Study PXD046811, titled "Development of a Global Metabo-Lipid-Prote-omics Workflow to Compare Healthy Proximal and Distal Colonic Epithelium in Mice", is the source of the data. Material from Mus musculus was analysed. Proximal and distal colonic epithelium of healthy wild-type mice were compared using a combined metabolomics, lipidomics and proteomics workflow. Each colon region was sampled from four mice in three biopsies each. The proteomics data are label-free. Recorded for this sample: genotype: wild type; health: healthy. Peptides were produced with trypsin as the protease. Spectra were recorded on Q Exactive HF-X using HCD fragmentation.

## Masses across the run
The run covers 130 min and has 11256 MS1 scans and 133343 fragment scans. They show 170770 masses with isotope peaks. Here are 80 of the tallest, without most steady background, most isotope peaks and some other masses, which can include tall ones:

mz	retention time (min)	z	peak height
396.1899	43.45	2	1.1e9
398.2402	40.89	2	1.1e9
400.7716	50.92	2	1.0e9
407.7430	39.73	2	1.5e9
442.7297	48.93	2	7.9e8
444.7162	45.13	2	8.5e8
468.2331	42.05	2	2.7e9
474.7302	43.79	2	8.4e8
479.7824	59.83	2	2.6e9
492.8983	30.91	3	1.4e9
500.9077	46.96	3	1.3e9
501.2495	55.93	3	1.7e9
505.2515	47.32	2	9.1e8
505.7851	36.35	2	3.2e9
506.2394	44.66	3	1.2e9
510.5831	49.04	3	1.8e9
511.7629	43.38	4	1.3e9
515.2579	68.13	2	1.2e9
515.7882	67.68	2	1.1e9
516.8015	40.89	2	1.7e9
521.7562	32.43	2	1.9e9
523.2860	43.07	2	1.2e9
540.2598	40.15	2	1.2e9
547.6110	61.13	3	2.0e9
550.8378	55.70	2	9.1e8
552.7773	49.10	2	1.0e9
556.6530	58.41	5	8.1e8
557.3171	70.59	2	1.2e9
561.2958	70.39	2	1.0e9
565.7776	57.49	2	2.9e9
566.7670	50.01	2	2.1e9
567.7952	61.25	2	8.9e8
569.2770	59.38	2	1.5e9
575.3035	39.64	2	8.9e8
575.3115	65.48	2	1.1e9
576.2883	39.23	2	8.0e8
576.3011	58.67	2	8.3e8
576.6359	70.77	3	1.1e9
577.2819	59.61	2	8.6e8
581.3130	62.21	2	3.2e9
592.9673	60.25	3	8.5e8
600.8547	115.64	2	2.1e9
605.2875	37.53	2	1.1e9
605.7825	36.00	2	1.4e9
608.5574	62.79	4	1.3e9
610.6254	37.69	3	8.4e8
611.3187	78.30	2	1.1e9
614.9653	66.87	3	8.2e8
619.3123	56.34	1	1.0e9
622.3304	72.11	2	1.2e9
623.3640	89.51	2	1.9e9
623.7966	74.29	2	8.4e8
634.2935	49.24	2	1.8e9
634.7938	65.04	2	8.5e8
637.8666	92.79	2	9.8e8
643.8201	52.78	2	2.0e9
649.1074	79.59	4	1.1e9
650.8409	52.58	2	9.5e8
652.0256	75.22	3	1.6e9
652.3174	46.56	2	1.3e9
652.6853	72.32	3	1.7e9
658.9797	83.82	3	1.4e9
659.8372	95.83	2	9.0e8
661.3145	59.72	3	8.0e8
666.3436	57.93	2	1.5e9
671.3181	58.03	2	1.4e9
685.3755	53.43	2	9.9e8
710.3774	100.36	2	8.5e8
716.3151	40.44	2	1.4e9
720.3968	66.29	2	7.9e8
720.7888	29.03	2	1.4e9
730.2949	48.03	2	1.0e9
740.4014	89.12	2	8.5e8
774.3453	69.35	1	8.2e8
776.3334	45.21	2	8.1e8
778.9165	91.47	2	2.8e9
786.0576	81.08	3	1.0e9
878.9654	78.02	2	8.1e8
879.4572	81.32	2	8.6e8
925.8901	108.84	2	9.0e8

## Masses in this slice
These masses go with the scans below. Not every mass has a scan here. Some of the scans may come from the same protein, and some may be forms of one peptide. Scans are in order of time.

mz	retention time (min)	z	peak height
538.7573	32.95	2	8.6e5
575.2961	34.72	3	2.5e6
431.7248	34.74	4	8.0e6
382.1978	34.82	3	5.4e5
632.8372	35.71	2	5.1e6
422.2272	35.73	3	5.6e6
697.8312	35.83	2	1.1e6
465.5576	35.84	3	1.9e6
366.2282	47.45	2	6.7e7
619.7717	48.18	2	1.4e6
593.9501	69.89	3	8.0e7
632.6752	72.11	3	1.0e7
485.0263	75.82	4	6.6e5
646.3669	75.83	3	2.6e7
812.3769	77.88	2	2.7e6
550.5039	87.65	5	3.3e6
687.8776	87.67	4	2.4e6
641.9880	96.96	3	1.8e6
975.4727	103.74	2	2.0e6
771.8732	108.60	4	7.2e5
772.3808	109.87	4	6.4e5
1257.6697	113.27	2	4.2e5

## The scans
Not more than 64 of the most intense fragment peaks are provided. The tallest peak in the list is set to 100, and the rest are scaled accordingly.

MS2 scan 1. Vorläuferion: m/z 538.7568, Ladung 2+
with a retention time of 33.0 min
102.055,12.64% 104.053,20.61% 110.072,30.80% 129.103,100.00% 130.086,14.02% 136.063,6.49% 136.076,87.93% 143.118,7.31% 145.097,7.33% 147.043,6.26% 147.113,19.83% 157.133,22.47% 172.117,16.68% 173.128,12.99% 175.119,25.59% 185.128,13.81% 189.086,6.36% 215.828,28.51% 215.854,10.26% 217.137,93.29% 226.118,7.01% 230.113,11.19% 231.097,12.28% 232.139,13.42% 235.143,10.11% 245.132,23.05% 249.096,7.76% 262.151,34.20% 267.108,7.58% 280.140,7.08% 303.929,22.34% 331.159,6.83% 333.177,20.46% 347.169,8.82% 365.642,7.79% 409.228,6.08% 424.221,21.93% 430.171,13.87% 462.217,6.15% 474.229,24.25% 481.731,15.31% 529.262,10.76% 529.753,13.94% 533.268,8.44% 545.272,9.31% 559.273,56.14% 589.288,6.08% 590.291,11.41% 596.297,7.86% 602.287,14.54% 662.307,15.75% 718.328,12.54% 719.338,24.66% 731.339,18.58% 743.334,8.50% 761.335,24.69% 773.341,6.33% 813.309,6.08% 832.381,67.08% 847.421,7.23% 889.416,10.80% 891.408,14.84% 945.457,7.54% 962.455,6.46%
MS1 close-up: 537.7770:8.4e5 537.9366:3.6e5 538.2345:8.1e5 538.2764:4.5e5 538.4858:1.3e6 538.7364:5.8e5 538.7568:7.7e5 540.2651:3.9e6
Fragment ions:
- 175.119: y1
- 262.151: y2
- 474.229: y4
- 602.287: y5
- 731.339: y6
- 832.381: y7
- 945.457: y8
- 245.132: b2
- 217.137: a2
- 529.753: p-H2O^2
- 102.055: imm(E)
- 104.053: imm(M)
Peptide: MITEQPDSR, probability 99%
Protein: Nucleolysin TIAR (Tial1, P70318)
Another precursor seems to contribute: YEHANDDDTSLKSDPEGEK [z=4] - y1 147.113, y3 333.177, b3 430.171, y4 462.217, y5 559.273, y7 761.335

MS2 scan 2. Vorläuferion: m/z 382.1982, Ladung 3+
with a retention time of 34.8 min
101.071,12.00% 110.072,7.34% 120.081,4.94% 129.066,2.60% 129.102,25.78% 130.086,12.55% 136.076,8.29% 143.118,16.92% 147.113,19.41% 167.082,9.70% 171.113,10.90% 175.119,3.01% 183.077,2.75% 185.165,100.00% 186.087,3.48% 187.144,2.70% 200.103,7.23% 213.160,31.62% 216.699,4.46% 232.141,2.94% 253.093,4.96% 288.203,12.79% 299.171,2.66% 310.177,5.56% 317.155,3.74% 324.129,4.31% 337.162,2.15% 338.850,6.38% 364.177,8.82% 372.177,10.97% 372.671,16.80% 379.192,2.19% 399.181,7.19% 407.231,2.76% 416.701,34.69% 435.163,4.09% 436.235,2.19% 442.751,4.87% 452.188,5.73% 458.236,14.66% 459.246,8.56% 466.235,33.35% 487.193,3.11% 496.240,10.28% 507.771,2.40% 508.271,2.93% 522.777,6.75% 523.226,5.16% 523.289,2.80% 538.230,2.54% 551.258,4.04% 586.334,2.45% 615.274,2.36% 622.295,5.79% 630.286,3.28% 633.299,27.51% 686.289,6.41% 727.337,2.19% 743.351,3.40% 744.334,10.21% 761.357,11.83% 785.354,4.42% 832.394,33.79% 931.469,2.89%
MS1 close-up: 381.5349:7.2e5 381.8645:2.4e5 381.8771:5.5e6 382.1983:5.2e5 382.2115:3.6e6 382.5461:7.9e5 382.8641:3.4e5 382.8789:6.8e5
Fragment ions:
- 175.119: y1
- 232.141: y2
- 458.236: y4
- 586.334: y5
- 407.231: y7^2
- 442.751: y8^2
- 508.271: y9^2
Peptide: EMANLKPEGR, probability 90%
Protein: Rab3 GTPase-activating protein catalytic subunit (Rab3gap1, Q80UJ7)
Another precursor seems to contribute: VLVAQHDAYK [z=3] - y1 147.113, b2 213.160, y2 310.177, y4 496.240, y5 633.299, y6 761.357, y7 832.394, y8 931.469

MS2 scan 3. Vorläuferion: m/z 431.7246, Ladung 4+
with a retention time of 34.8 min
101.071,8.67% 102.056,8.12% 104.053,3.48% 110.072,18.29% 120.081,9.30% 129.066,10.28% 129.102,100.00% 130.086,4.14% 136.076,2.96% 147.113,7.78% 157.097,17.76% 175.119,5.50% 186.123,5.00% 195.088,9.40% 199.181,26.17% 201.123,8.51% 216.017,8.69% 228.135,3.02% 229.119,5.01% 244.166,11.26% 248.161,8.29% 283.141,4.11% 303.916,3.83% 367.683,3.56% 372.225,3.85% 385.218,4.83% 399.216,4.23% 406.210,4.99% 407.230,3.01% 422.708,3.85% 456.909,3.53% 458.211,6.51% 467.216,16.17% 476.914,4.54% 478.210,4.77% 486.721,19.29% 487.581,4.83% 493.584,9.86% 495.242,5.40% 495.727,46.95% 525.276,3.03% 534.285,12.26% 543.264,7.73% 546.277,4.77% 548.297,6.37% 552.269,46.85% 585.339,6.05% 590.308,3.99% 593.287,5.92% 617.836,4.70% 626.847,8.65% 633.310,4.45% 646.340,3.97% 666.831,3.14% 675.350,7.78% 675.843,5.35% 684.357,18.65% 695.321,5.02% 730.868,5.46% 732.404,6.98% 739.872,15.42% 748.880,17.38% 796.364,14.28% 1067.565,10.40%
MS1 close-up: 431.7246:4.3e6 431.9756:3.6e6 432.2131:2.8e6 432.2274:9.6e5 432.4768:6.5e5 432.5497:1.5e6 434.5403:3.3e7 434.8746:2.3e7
Fragment ions:
- 147.113: y1
- 248.161: y2
- 385.218: y3
- 585.339: y5
- 732.404: y6
- 1067.565: y9
- 534.285: y9^2
- 626.847: y11^2
- 684.357: y12^2
- 748.880: y13^2
- 129.066: b2
- 228.135: b3
- 129.102: y1-H2O
- 130.086: y1-NH3
- 525.276: y9-H2O^2
- 617.836: y11-H2O^2
- 675.350: y12-H2O^2
- 675.843: y12-NH3^2
- 739.872: y13-H2O^2
- 101.071: a2
- 102.056: imm(E)
- 110.072: imm(H)
- 120.081: imm(F)
Peptide: AGVEN(deam)GKPTHFTVHTK, probability 99%
Protein: Filamin-B (Flnb, Q80X90)

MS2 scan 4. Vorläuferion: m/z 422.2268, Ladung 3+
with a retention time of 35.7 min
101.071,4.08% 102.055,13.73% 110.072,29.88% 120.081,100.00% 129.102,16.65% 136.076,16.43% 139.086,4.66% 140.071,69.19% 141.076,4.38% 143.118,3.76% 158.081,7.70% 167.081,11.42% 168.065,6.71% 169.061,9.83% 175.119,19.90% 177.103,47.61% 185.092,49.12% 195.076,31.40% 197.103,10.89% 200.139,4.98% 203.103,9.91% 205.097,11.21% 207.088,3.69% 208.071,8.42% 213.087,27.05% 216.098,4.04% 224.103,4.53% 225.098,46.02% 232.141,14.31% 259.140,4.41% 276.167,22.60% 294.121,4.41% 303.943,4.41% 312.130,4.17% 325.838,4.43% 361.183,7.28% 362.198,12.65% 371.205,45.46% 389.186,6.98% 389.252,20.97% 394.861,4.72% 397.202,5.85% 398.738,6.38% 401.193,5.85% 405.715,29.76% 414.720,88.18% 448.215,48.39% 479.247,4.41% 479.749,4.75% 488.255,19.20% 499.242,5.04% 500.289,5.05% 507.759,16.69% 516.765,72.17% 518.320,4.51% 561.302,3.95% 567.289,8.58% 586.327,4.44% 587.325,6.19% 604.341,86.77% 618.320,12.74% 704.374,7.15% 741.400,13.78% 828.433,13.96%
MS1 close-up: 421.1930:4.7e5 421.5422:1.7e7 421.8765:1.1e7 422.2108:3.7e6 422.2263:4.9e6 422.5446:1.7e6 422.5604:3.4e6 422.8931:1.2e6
Fragment ions:
- 175.119: y1
- 232.141: y2
- 361.183: y3
- 448.215: y4
- 561.302: y5
- 618.320: y6
- 200.139: b2
- 704.374: b7
- 216.098: y4-NH3^2
- 101.071: imm(Q)
- 102.055: imm(E)
- 136.076: imm(Y)
Peptide: AKVYGQGLSEGR, probability 90%
Protein: Filamin-B (Flnb, Q80X90)
Another precursor seems to contribute: ETGFSHSQITR [z=3] - y2 276.167, y3 389.252, y5 604.341, y6 741.400, y7 828.433

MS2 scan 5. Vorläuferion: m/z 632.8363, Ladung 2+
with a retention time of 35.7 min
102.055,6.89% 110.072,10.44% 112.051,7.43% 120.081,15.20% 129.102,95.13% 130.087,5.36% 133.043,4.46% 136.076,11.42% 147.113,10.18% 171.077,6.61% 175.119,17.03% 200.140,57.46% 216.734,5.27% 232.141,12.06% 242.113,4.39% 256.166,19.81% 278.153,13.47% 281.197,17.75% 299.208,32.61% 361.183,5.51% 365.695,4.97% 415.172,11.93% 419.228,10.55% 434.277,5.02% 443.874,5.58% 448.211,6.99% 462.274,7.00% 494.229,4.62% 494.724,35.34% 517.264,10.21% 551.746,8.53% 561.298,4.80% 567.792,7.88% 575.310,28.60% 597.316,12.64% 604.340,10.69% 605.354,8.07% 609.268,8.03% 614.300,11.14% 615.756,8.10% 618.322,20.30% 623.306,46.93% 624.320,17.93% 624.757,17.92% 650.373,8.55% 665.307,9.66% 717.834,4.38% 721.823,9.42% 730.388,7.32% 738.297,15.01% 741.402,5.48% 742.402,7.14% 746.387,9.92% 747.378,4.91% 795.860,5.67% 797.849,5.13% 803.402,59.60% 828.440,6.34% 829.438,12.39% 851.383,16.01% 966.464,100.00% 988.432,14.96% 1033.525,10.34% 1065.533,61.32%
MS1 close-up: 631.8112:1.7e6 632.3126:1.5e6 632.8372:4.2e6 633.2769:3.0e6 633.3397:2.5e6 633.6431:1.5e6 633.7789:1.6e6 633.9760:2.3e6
The same neutral mass as scan 4, in a different charge state and at about the same time. Shared peaks include that scan's b2, y1, y2, y3, y4, y5 and y6.
Fragment ions:
- 175.119: y1
- 232.141: y2
- 361.183: y3
- 448.211: y4
- 561.298: y5
- 618.322: y6
- 746.387: y7
- 803.402: y8
- 966.464: y9
- 1065.533: y10
- 597.316: y11^2
- 200.140: b2
- 299.208: b3
- 462.274: b4
- 1033.525: b10
- 517.264: b10^2
- 281.197: b3-H2O
- 434.277: a4
- 624.320: p-NH3^2
- 102.055: imm(E)
- 136.076: imm(Y)
Peptide: AKVYGQGLSEGR, probability 99%
Protein: Filamin-B (Flnb, Q80X90)

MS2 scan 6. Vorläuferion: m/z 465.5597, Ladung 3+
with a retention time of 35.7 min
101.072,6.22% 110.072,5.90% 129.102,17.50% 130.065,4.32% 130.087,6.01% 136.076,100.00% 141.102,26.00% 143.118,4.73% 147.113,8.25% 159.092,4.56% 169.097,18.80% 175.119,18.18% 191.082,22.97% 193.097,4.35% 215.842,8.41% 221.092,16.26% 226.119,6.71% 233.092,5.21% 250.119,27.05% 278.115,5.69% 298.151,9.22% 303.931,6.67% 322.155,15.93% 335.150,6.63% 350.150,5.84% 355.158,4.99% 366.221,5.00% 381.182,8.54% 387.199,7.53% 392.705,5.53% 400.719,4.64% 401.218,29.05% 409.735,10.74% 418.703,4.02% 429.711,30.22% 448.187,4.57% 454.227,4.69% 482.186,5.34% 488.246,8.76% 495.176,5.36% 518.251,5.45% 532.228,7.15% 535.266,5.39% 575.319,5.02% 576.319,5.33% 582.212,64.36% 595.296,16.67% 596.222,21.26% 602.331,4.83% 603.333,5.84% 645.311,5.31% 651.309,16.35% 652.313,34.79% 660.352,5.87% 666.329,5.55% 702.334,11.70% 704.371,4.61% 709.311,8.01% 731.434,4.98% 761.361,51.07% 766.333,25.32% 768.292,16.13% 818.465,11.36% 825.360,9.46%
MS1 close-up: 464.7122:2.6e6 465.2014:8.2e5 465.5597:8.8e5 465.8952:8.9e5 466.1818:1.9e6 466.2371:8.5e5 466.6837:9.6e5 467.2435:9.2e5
Fragment ions:
- 175.119: y1
- 595.296: y5
- 298.151: y5^2
- 666.329: y6
- 110.072: imm(H)
Peptide: VNSDVDVAPEGHR, probability 90%
Protein: Multimerin-2 (Mmrn2, A6H6E2)

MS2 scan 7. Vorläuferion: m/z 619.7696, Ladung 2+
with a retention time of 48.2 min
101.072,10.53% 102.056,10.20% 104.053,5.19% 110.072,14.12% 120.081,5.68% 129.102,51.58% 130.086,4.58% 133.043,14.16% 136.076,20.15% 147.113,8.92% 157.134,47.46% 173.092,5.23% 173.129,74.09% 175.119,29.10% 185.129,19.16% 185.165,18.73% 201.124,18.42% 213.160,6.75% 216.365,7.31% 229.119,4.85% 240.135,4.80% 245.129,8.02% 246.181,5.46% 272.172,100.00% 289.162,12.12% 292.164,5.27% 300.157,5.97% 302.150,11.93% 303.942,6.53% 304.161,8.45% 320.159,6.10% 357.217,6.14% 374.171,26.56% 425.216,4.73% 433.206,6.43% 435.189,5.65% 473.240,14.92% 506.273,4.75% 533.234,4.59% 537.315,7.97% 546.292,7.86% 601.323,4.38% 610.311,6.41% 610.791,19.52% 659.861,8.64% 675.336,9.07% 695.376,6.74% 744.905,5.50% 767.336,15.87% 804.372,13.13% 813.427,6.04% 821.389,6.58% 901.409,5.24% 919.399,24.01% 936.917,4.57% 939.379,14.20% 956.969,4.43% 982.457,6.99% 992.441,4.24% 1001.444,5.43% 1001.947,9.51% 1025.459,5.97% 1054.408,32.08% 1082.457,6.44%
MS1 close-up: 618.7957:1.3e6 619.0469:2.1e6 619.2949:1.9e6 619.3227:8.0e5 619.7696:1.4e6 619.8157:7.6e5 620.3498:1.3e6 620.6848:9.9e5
Fragment ions:
- 175.119: y1
- 289.162: y2
- 533.234: y4
- 767.336: y6
- 939.379: y8
- 1054.408: y9
- 185.129: b2
- 300.157: b3
- 157.134: a2
- 102.056: imm(E)
- 120.081: imm(F)
Peptide: ALDGDFSEDNR, probability 99%
Protein: Talin-2 (Tln2, Q71LX4)

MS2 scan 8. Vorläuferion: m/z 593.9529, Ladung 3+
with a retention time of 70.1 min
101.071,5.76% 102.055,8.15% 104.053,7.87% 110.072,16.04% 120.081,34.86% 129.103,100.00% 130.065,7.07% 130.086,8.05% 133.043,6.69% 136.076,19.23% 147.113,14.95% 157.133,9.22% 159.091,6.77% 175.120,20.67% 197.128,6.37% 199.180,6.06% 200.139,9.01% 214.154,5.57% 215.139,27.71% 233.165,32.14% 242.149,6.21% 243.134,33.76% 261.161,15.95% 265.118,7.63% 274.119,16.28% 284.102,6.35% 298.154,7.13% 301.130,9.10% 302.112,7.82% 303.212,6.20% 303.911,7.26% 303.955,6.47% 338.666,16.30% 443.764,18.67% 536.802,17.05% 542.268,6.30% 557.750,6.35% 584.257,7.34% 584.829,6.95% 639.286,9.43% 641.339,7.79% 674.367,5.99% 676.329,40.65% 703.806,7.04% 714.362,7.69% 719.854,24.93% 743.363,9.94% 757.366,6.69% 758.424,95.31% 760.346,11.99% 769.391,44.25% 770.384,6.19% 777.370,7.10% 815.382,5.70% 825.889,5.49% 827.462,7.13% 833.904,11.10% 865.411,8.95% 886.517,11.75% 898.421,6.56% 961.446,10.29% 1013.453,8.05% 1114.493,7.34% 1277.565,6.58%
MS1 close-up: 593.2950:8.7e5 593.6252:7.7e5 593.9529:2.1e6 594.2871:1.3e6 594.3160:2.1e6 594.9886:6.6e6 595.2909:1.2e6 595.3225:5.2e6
Fragment ions:
- 175.120: y1
- 303.212: y2
- 898.421: y7
- 1013.453: y8
- 1114.493: y9
- 557.750: y9^2
- 1277.565: y10
- 639.286: y10^2
- 703.806: y11^2
- 760.346: y12^2
- 261.161: b2
- 233.165: a2
- 102.055: imm(E)
- 120.081: imm(F)
- 136.076: imm(Y)
Peptide: LFLEYTDSSYEEKR, probability 99%
Protein: Glutathione S-transferase Mu 7 (Gstm7, Q80W21)

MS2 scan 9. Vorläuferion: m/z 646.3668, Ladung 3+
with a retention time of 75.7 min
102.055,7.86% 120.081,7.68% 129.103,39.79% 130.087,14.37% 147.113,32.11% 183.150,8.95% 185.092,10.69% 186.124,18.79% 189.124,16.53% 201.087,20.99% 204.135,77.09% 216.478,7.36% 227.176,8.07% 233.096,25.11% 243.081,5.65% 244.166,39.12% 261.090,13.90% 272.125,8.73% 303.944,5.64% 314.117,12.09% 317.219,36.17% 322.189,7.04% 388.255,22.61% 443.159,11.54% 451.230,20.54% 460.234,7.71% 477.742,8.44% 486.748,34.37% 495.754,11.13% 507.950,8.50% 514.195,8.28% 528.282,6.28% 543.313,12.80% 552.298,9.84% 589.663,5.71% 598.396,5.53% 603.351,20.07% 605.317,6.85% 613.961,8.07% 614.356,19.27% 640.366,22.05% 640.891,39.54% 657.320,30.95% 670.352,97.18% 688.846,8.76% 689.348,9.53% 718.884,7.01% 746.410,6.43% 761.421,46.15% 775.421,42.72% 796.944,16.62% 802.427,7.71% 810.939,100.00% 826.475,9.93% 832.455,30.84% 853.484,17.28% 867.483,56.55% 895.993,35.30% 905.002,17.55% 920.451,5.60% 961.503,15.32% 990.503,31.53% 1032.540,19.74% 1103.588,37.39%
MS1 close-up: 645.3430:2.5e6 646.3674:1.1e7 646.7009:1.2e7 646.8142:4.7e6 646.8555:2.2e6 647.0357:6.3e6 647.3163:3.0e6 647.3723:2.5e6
Fragment ions:
- 147.113: y1
- 204.135: y2
- 317.219: y3
- 388.255: y4
- 598.396: y6
- 640.891: y12^2
- 826.475: y15^2
- 603.351: y16^3
- 528.282: b4
- 657.320: b5
- 670.352: b11^2
- 718.884: b12^2
- 775.421: b13^2
- 810.939: b14^2
- 867.483: b15^2
- 895.993: b16^2
- 129.103: y1-H2O
- 130.087: y1-NH3
- 186.124: y2-H2O
- 761.421: y14-NH3^2
- 802.427: b14-NH3^2
- 102.055: a1
- 640.366: p-H2O^3
Peptide: ERIEEIRLEGNPIALGK, probability 99%
Protein: Mimecan (Ogn, Q62000)

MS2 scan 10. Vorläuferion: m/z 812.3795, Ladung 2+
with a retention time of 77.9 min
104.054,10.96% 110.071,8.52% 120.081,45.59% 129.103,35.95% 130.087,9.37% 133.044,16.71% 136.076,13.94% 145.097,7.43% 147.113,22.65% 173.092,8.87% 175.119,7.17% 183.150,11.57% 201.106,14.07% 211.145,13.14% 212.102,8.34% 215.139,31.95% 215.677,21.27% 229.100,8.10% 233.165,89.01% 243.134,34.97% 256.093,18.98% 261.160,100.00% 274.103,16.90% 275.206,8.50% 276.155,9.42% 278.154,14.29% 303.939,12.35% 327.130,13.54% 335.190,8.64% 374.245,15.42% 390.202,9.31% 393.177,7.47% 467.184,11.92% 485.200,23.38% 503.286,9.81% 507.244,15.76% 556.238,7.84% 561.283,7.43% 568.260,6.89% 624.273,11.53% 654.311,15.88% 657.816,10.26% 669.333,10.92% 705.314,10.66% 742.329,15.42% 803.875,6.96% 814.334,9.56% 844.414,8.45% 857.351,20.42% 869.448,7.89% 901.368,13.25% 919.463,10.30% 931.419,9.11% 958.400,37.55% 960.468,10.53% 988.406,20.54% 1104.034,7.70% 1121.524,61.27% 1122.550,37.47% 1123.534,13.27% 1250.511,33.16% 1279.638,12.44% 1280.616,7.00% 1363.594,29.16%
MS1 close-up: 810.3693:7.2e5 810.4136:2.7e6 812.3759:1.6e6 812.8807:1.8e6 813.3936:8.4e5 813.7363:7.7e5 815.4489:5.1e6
Against scan 8, this peptide measures about 156.09 Da lighter. Recurring here: scan 8's b2. Moved by the same mass: scan 8's y7 to 742.329 (y6 here), y8 to 857.351 (y7 here), y9 to 958.400 (y8 here).
Fragment ions:
- 147.113: y1
- 276.155: y2
- 568.260: y4
- 742.329: y6
- 857.351: y7
- 958.400: y8
- 1250.511: y10
- 1363.594: y11
- 261.160: b2
- 374.245: b3
- 503.286: b4
- 129.103: y1-H2O
- 130.087: y1-NH3
- 233.165: a2
- 803.875: p-NH3^2
- 390.202: internal FLE
- 507.244: internal LEYT
- 120.081: imm(F)
- 136.076: imm(Y)
Peptide: LFLEYTDSSYEEK, probability 99%
Protein: Glutathione S-transferase Mu 7 (Gstm7, Q80W21)

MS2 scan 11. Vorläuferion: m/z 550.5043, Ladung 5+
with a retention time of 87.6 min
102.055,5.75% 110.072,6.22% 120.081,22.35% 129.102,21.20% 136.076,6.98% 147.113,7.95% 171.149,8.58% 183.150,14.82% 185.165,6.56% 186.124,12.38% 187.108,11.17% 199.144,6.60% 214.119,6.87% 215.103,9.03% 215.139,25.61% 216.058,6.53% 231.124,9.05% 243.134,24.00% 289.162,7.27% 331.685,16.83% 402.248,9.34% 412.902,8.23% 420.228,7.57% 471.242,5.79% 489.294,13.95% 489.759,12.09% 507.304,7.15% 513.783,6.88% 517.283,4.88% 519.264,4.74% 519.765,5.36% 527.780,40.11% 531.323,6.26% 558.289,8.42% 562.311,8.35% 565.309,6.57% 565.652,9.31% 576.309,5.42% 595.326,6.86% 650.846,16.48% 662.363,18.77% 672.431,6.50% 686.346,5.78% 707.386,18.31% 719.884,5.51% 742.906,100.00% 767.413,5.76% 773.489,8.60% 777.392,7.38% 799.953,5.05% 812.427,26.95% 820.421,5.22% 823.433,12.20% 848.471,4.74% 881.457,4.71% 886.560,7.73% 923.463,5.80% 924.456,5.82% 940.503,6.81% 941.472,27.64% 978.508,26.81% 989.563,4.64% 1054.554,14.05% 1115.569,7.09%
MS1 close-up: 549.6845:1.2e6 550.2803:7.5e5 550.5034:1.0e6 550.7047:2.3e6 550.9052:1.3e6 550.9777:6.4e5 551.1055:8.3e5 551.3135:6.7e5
Fragment ions:
- 147.113: y1
- 420.228: y3
- 767.413: y6
- 881.457: y7
- 978.508: y8
- 489.759: y8^2
- 1115.569: y9
- 558.289: y9^2
- 650.846: y11^2
- 707.386: y12^2
- 742.906: y13^2
- 565.652: y15^3
- 243.134: b2
- 940.503: b8
- 1054.554: b9
- 527.780: b9^2
- 576.309: b10^2
- 129.102: y1-H2O
- 519.264: b9-NH3^2
- 215.139: a2
- 186.124: internal GK
- 102.055: imm(E)
- 110.072: imm(H)
- 120.081: imm(F)
- 519.765: b9-NH3^2 13C
Peptide: IEEIRLEGNPIALGKHPNSFIC(cam)LK, probability 99%
Protein: Mimecan (Ogn, Q62000)
Another precursor seems to contribute: LKVLATTFDPYLGGR [z=3] - y3 289.162, y4 402.248, y5 565.309, y6 662.363, y7 777.392, y8 924.456, b9 989.563

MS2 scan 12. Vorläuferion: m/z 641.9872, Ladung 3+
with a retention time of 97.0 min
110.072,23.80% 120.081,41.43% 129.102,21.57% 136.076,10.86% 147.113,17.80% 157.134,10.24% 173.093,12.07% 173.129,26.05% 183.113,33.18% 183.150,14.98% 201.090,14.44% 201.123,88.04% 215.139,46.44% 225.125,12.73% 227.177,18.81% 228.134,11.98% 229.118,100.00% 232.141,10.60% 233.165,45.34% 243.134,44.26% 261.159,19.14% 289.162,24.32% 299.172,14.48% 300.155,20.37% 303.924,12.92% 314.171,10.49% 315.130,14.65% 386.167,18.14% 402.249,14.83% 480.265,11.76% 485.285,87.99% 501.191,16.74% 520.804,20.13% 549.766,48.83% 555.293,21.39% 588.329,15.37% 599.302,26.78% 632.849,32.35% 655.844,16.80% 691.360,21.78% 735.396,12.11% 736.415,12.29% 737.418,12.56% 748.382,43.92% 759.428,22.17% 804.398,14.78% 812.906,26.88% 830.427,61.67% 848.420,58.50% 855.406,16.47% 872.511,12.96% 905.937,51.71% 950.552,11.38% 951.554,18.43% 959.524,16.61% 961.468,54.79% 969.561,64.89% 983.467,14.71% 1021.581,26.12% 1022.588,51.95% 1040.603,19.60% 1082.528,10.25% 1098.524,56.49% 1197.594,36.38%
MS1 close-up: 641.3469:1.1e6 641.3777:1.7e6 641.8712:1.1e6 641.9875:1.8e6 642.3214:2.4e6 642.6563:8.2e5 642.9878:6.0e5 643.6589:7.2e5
Fragment ions:
- 232.141: y2
- 289.162: y3
- 402.249: y4
- 588.329: y5
- 830.427: y8
- 961.468: y9
- 1098.524: y10
- 549.766: y10^2
- 1197.594: y11
- 599.302: y11^2
- 655.844: y12^2
- 691.360: y13^2
- 748.382: y14^2
- 812.906: y15^2
- 848.420: y16^2
- 905.937: y17^2
- 229.118: b2
- 300.155: b3
- 804.398: y15-NH3^2
- 201.123: a2
- 228.134: internal LGG
- 299.172: internal NAI
- 315.130: internal AEN
- 386.167: internal AENA
- 110.072: imm(H)
Peptide: LDAENAIVHMGGQWLGGR, probability 99%
Protein: Nucleolysin TIAR (Tial1, P70318)
Another precursor seems to contribute: ELAPLQELIEK [z=2] - y1 147.113, b2 243.134, b3 314.171, y6 759.428, y7 872.511, y8 969.561, y9 1040.603

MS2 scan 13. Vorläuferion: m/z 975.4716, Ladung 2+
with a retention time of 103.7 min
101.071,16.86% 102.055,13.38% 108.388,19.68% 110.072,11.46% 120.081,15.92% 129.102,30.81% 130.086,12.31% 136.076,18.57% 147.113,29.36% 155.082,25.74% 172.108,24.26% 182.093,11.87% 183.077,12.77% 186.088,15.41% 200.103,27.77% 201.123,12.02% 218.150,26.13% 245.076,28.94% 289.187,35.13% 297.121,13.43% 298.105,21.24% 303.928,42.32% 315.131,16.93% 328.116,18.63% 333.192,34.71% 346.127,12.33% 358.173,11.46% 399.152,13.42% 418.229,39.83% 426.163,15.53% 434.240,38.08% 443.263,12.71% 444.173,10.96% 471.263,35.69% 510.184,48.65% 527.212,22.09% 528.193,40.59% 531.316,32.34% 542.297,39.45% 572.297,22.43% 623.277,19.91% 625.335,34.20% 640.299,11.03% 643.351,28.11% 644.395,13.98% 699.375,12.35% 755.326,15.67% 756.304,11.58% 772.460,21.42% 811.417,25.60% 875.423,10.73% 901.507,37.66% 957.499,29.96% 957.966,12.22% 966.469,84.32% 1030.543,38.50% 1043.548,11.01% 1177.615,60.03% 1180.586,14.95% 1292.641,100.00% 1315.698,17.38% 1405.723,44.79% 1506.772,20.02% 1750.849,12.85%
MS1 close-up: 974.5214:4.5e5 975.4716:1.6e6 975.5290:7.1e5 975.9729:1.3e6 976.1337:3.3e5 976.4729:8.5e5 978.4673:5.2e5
Fragment ions:
- 147.113: y1
- 218.150: y2
- 289.187: y3
- 418.229: y4
- 531.316: y5
- 644.395: y6
- 772.460: y7
- 901.507: y8
- 1030.543: y9
- 1177.615: y10
- 1292.641: y11
- 1405.723: y12
- 1506.772: y13
- 1750.849: y15
- 200.103: b2
- 315.131: b3
- 444.173: b4
- 129.102: y1-H2O
- 130.086: y1-NH3
- 201.123: y2-NH3
- 182.093: b2-H2O
- 183.077: b2-NH3
- 297.121: b3-H2O
- 298.105: b3-NH3
- 426.163: b4-H2O
- 527.212: b5-H2O
- 528.193: b5-NH3
- 640.299: b6-H2O
- 755.326: b7-H2O
- 756.304: b7-NH3
- 101.071: a1
- 172.108: a2
- 966.469: p-H2O^2
- 245.076: internal DE
- 328.116: internal DET-H2O
- 346.127: internal DET
- 102.055: imm(E)
- 120.081: imm(F)
Peptide: QADETLDFEEQILEAAK, probability 99%
Protein: Talin-2 (Tln2, Q71LX4)

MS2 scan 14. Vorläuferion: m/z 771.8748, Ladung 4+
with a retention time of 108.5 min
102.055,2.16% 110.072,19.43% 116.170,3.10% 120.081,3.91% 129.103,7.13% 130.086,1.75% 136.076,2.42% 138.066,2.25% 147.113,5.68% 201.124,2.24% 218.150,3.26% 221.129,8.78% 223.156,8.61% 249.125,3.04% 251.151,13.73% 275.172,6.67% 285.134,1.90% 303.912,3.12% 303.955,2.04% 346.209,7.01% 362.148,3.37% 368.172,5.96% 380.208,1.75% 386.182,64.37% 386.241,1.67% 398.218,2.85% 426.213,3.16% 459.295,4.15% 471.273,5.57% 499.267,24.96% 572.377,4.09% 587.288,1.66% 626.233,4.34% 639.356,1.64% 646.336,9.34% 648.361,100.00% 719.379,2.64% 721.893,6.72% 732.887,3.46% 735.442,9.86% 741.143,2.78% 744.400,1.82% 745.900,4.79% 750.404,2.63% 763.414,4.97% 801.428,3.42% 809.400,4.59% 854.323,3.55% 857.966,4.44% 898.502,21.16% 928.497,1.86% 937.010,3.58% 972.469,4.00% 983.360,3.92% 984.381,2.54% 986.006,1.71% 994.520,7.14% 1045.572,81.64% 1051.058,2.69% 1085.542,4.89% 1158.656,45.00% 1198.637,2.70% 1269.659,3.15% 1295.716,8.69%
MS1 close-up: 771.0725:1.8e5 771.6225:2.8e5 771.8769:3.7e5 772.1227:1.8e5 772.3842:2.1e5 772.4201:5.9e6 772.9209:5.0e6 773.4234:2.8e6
Fragment ions:
- 147.113: y1
- 218.150: y2
- 744.400: y13^2
- 801.428: y14^2
- 857.966: y15^2
- 937.010: y17^2
- 994.520: y18^2
- 1051.058: y19^2
- 626.233: b6
- 362.148: b7^2
- 854.323: b8
- 983.360: b9
- 129.103: y1-H2O
- 130.086: y1-NH3
- 201.124: y2-NH3
- 1269.659: y11-H2O
- 928.497: y17-NH3^2
- 986.006: y18-NH3^2
- 102.055: imm(E)
- 110.072: imm(H)
Peptide: AHEAC(cam)GPMEIDSALNTVQTLKNELQDAK selected as M+1, probability 90%
Protein: Talin-2 (Tln2, Q71LX4)

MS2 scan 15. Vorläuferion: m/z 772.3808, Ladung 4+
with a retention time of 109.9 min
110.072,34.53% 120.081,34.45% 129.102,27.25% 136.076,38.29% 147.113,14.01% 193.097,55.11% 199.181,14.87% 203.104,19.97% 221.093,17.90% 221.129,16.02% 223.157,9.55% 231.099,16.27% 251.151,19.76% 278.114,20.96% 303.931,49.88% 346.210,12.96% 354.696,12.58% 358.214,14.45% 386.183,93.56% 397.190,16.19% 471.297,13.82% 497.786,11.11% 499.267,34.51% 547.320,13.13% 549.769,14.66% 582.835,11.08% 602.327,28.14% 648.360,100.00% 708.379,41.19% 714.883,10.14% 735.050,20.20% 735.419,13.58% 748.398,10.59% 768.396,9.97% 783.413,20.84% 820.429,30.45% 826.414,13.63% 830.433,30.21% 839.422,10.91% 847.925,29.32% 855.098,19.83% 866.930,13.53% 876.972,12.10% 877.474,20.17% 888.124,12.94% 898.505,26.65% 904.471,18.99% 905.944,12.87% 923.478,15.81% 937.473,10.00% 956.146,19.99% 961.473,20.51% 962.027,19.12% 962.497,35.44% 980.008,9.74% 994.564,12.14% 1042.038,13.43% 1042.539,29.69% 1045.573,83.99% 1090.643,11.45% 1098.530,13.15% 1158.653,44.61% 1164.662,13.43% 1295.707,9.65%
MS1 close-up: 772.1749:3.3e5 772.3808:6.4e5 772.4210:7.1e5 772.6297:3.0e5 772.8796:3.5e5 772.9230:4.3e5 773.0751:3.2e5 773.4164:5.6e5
Relative to scan 12, the neutral mass is about 1162.55 Da heavier. The peaks in common include that scan's y8, y9, y10, y10^2, y14^2 and y17^2.
Fragment ions:
- 830.433: y8
- 961.473: y9
- 1098.530: y10
- 549.769: y10^2
- 748.398: y14^2
- 499.267: y14^3
- 905.944: y17^2
- 962.497: y18^2
- 855.098: y23^3
- 888.124: y24^3
- 956.146: y26^3
- 221.093: b2
- 278.114: b3
- 839.422: y16-H2O^2
- 193.097: a2
- 110.072: imm(H)
- 120.081: imm(F)
- 136.076: imm(Y)
Peptide: GYGFVSFYNKLDAENAIVHMGGQWLGGR, probability 90%
Protein: Nucleolysin TIAR (Tial1, P70318)
Another precursor seems to contribute: TFHIFYYLLAGAK [z=2] - y1 147.113, y4 346.210, b3 386.183, y8 898.505, y9 1045.573

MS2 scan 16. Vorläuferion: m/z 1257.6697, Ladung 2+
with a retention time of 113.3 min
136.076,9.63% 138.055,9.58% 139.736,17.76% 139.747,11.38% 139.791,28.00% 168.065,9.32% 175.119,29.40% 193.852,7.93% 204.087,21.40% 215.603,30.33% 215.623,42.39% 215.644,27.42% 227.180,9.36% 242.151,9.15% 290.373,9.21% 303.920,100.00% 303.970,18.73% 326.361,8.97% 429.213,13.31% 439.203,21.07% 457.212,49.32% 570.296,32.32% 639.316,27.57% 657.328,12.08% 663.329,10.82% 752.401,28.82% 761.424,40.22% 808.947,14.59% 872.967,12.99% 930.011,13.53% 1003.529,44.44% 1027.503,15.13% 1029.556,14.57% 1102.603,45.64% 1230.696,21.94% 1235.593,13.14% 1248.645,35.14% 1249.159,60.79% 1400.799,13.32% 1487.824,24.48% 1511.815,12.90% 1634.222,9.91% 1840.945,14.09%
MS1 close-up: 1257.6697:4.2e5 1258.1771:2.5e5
Fragment ions:
- 175.119: y1
- 761.424: y7
- 1003.529: y9
- 1102.603: y10
- 1230.696: y11
- 1400.799: y13
- 1487.824: y14
- 808.947: y15^2
- 872.967: y16^2
- 1029.556: y19^2
- 457.212: b4
- 570.296: b5
- 657.328: b6
- 1027.503: b9
- 1511.815: b14
- 439.203: b4-H2O
- 639.316: b6-H2O
- 752.401: b7-H2O
- 429.213: a4
- 1249.159: p-NH3^2
- 242.151: internal LQ
Peptide: C(pyrocam)LTVLSLQESGLKVNQPASFAIR, probability 70%
Protein: Filamin-B (Flnb, Q80X90), if the peptide is right

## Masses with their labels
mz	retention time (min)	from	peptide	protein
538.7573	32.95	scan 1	MITEQPDSR	Tial1
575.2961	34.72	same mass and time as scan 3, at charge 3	AGVEN(deam)GKPTHFTVHTK	Flnb
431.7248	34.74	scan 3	AGVEN(deam)GKPTHFTVHTK	Flnb
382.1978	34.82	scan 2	EMANLKPEGR	Rab3gap1
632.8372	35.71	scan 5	AKVYGQGLSEGR	Flnb
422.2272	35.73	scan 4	AKVYGQGLSEGR	Flnb
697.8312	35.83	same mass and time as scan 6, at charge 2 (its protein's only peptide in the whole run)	VNSDVDVAPEGHR	Mmrn2 (rests on one peptide)
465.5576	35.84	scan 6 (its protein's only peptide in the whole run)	VNSDVDVAPEGHR	Mmrn2 (rests on one peptide)
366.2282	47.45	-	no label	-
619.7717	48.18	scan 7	ALDGDFSEDNR	Tln2
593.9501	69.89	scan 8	LFLEYTDSSYEEKR	Gstm7
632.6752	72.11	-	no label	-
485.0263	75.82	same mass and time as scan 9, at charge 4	ERIEEIRLEGNPIALGK	Ogn
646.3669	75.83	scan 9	ERIEEIRLEGNPIALGK	Ogn
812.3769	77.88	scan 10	LFLEYTDSSYEEK	Gstm7
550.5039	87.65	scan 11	IEEIRLEGNPIALGKHPNSFIC(cam)LK	Ogn
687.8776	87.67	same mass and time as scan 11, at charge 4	IEEIRLEGNPIALGKHPNSFIC(cam)LK	Ogn
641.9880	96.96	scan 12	LDAENAIVHMGGQWLGGR	Tial1
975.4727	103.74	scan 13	QADETLDFEEQILEAAK	Tln2
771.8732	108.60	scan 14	AHEAC(cam)GPMEIDSALNTVQTLKNELQDAK selected as M+1	Tln2
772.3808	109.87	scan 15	GYGFVSFYNKLDAENAIVHMGGQWLGGR	Tial1
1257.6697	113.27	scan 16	C(pyrocam)LTVLSLQESGLKVNQPASFAIR (uncertain)	Flnb, if the peptide is right

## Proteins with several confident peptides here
- Scans 1, 12 and 15: 3 peptides of Nucleolysin TIAR (Tial1, P70318). These scans cover residues 40-48 and 156-183 of its 392 residues.
- Scans 3, 4 and 5: 2 peptides of Filamin-B (Flnb, Q80X90). These scans cover residues 858-873 and 2005-2016 of its 2602 residues. Scan 16 may belong here too.
- Scans 7, 13 and 14: 3 peptides of Talin-2 (Tln2, Q71LX4). These scans cover residues 1044-1071, 1548-1558 and 2246-2262 of its 2375 residues.
- Scans 8 and 10: 2 peptides of Glutathione S-transferase Mu 7 (Gstm7, Q80W21). These scans cover residues 19-32 of its 218 residues.
- Scans 9 and 11: 2 peptides of Mimecan (Ogn, Q62000). These scans cover residues 265-290 of its 298 residues.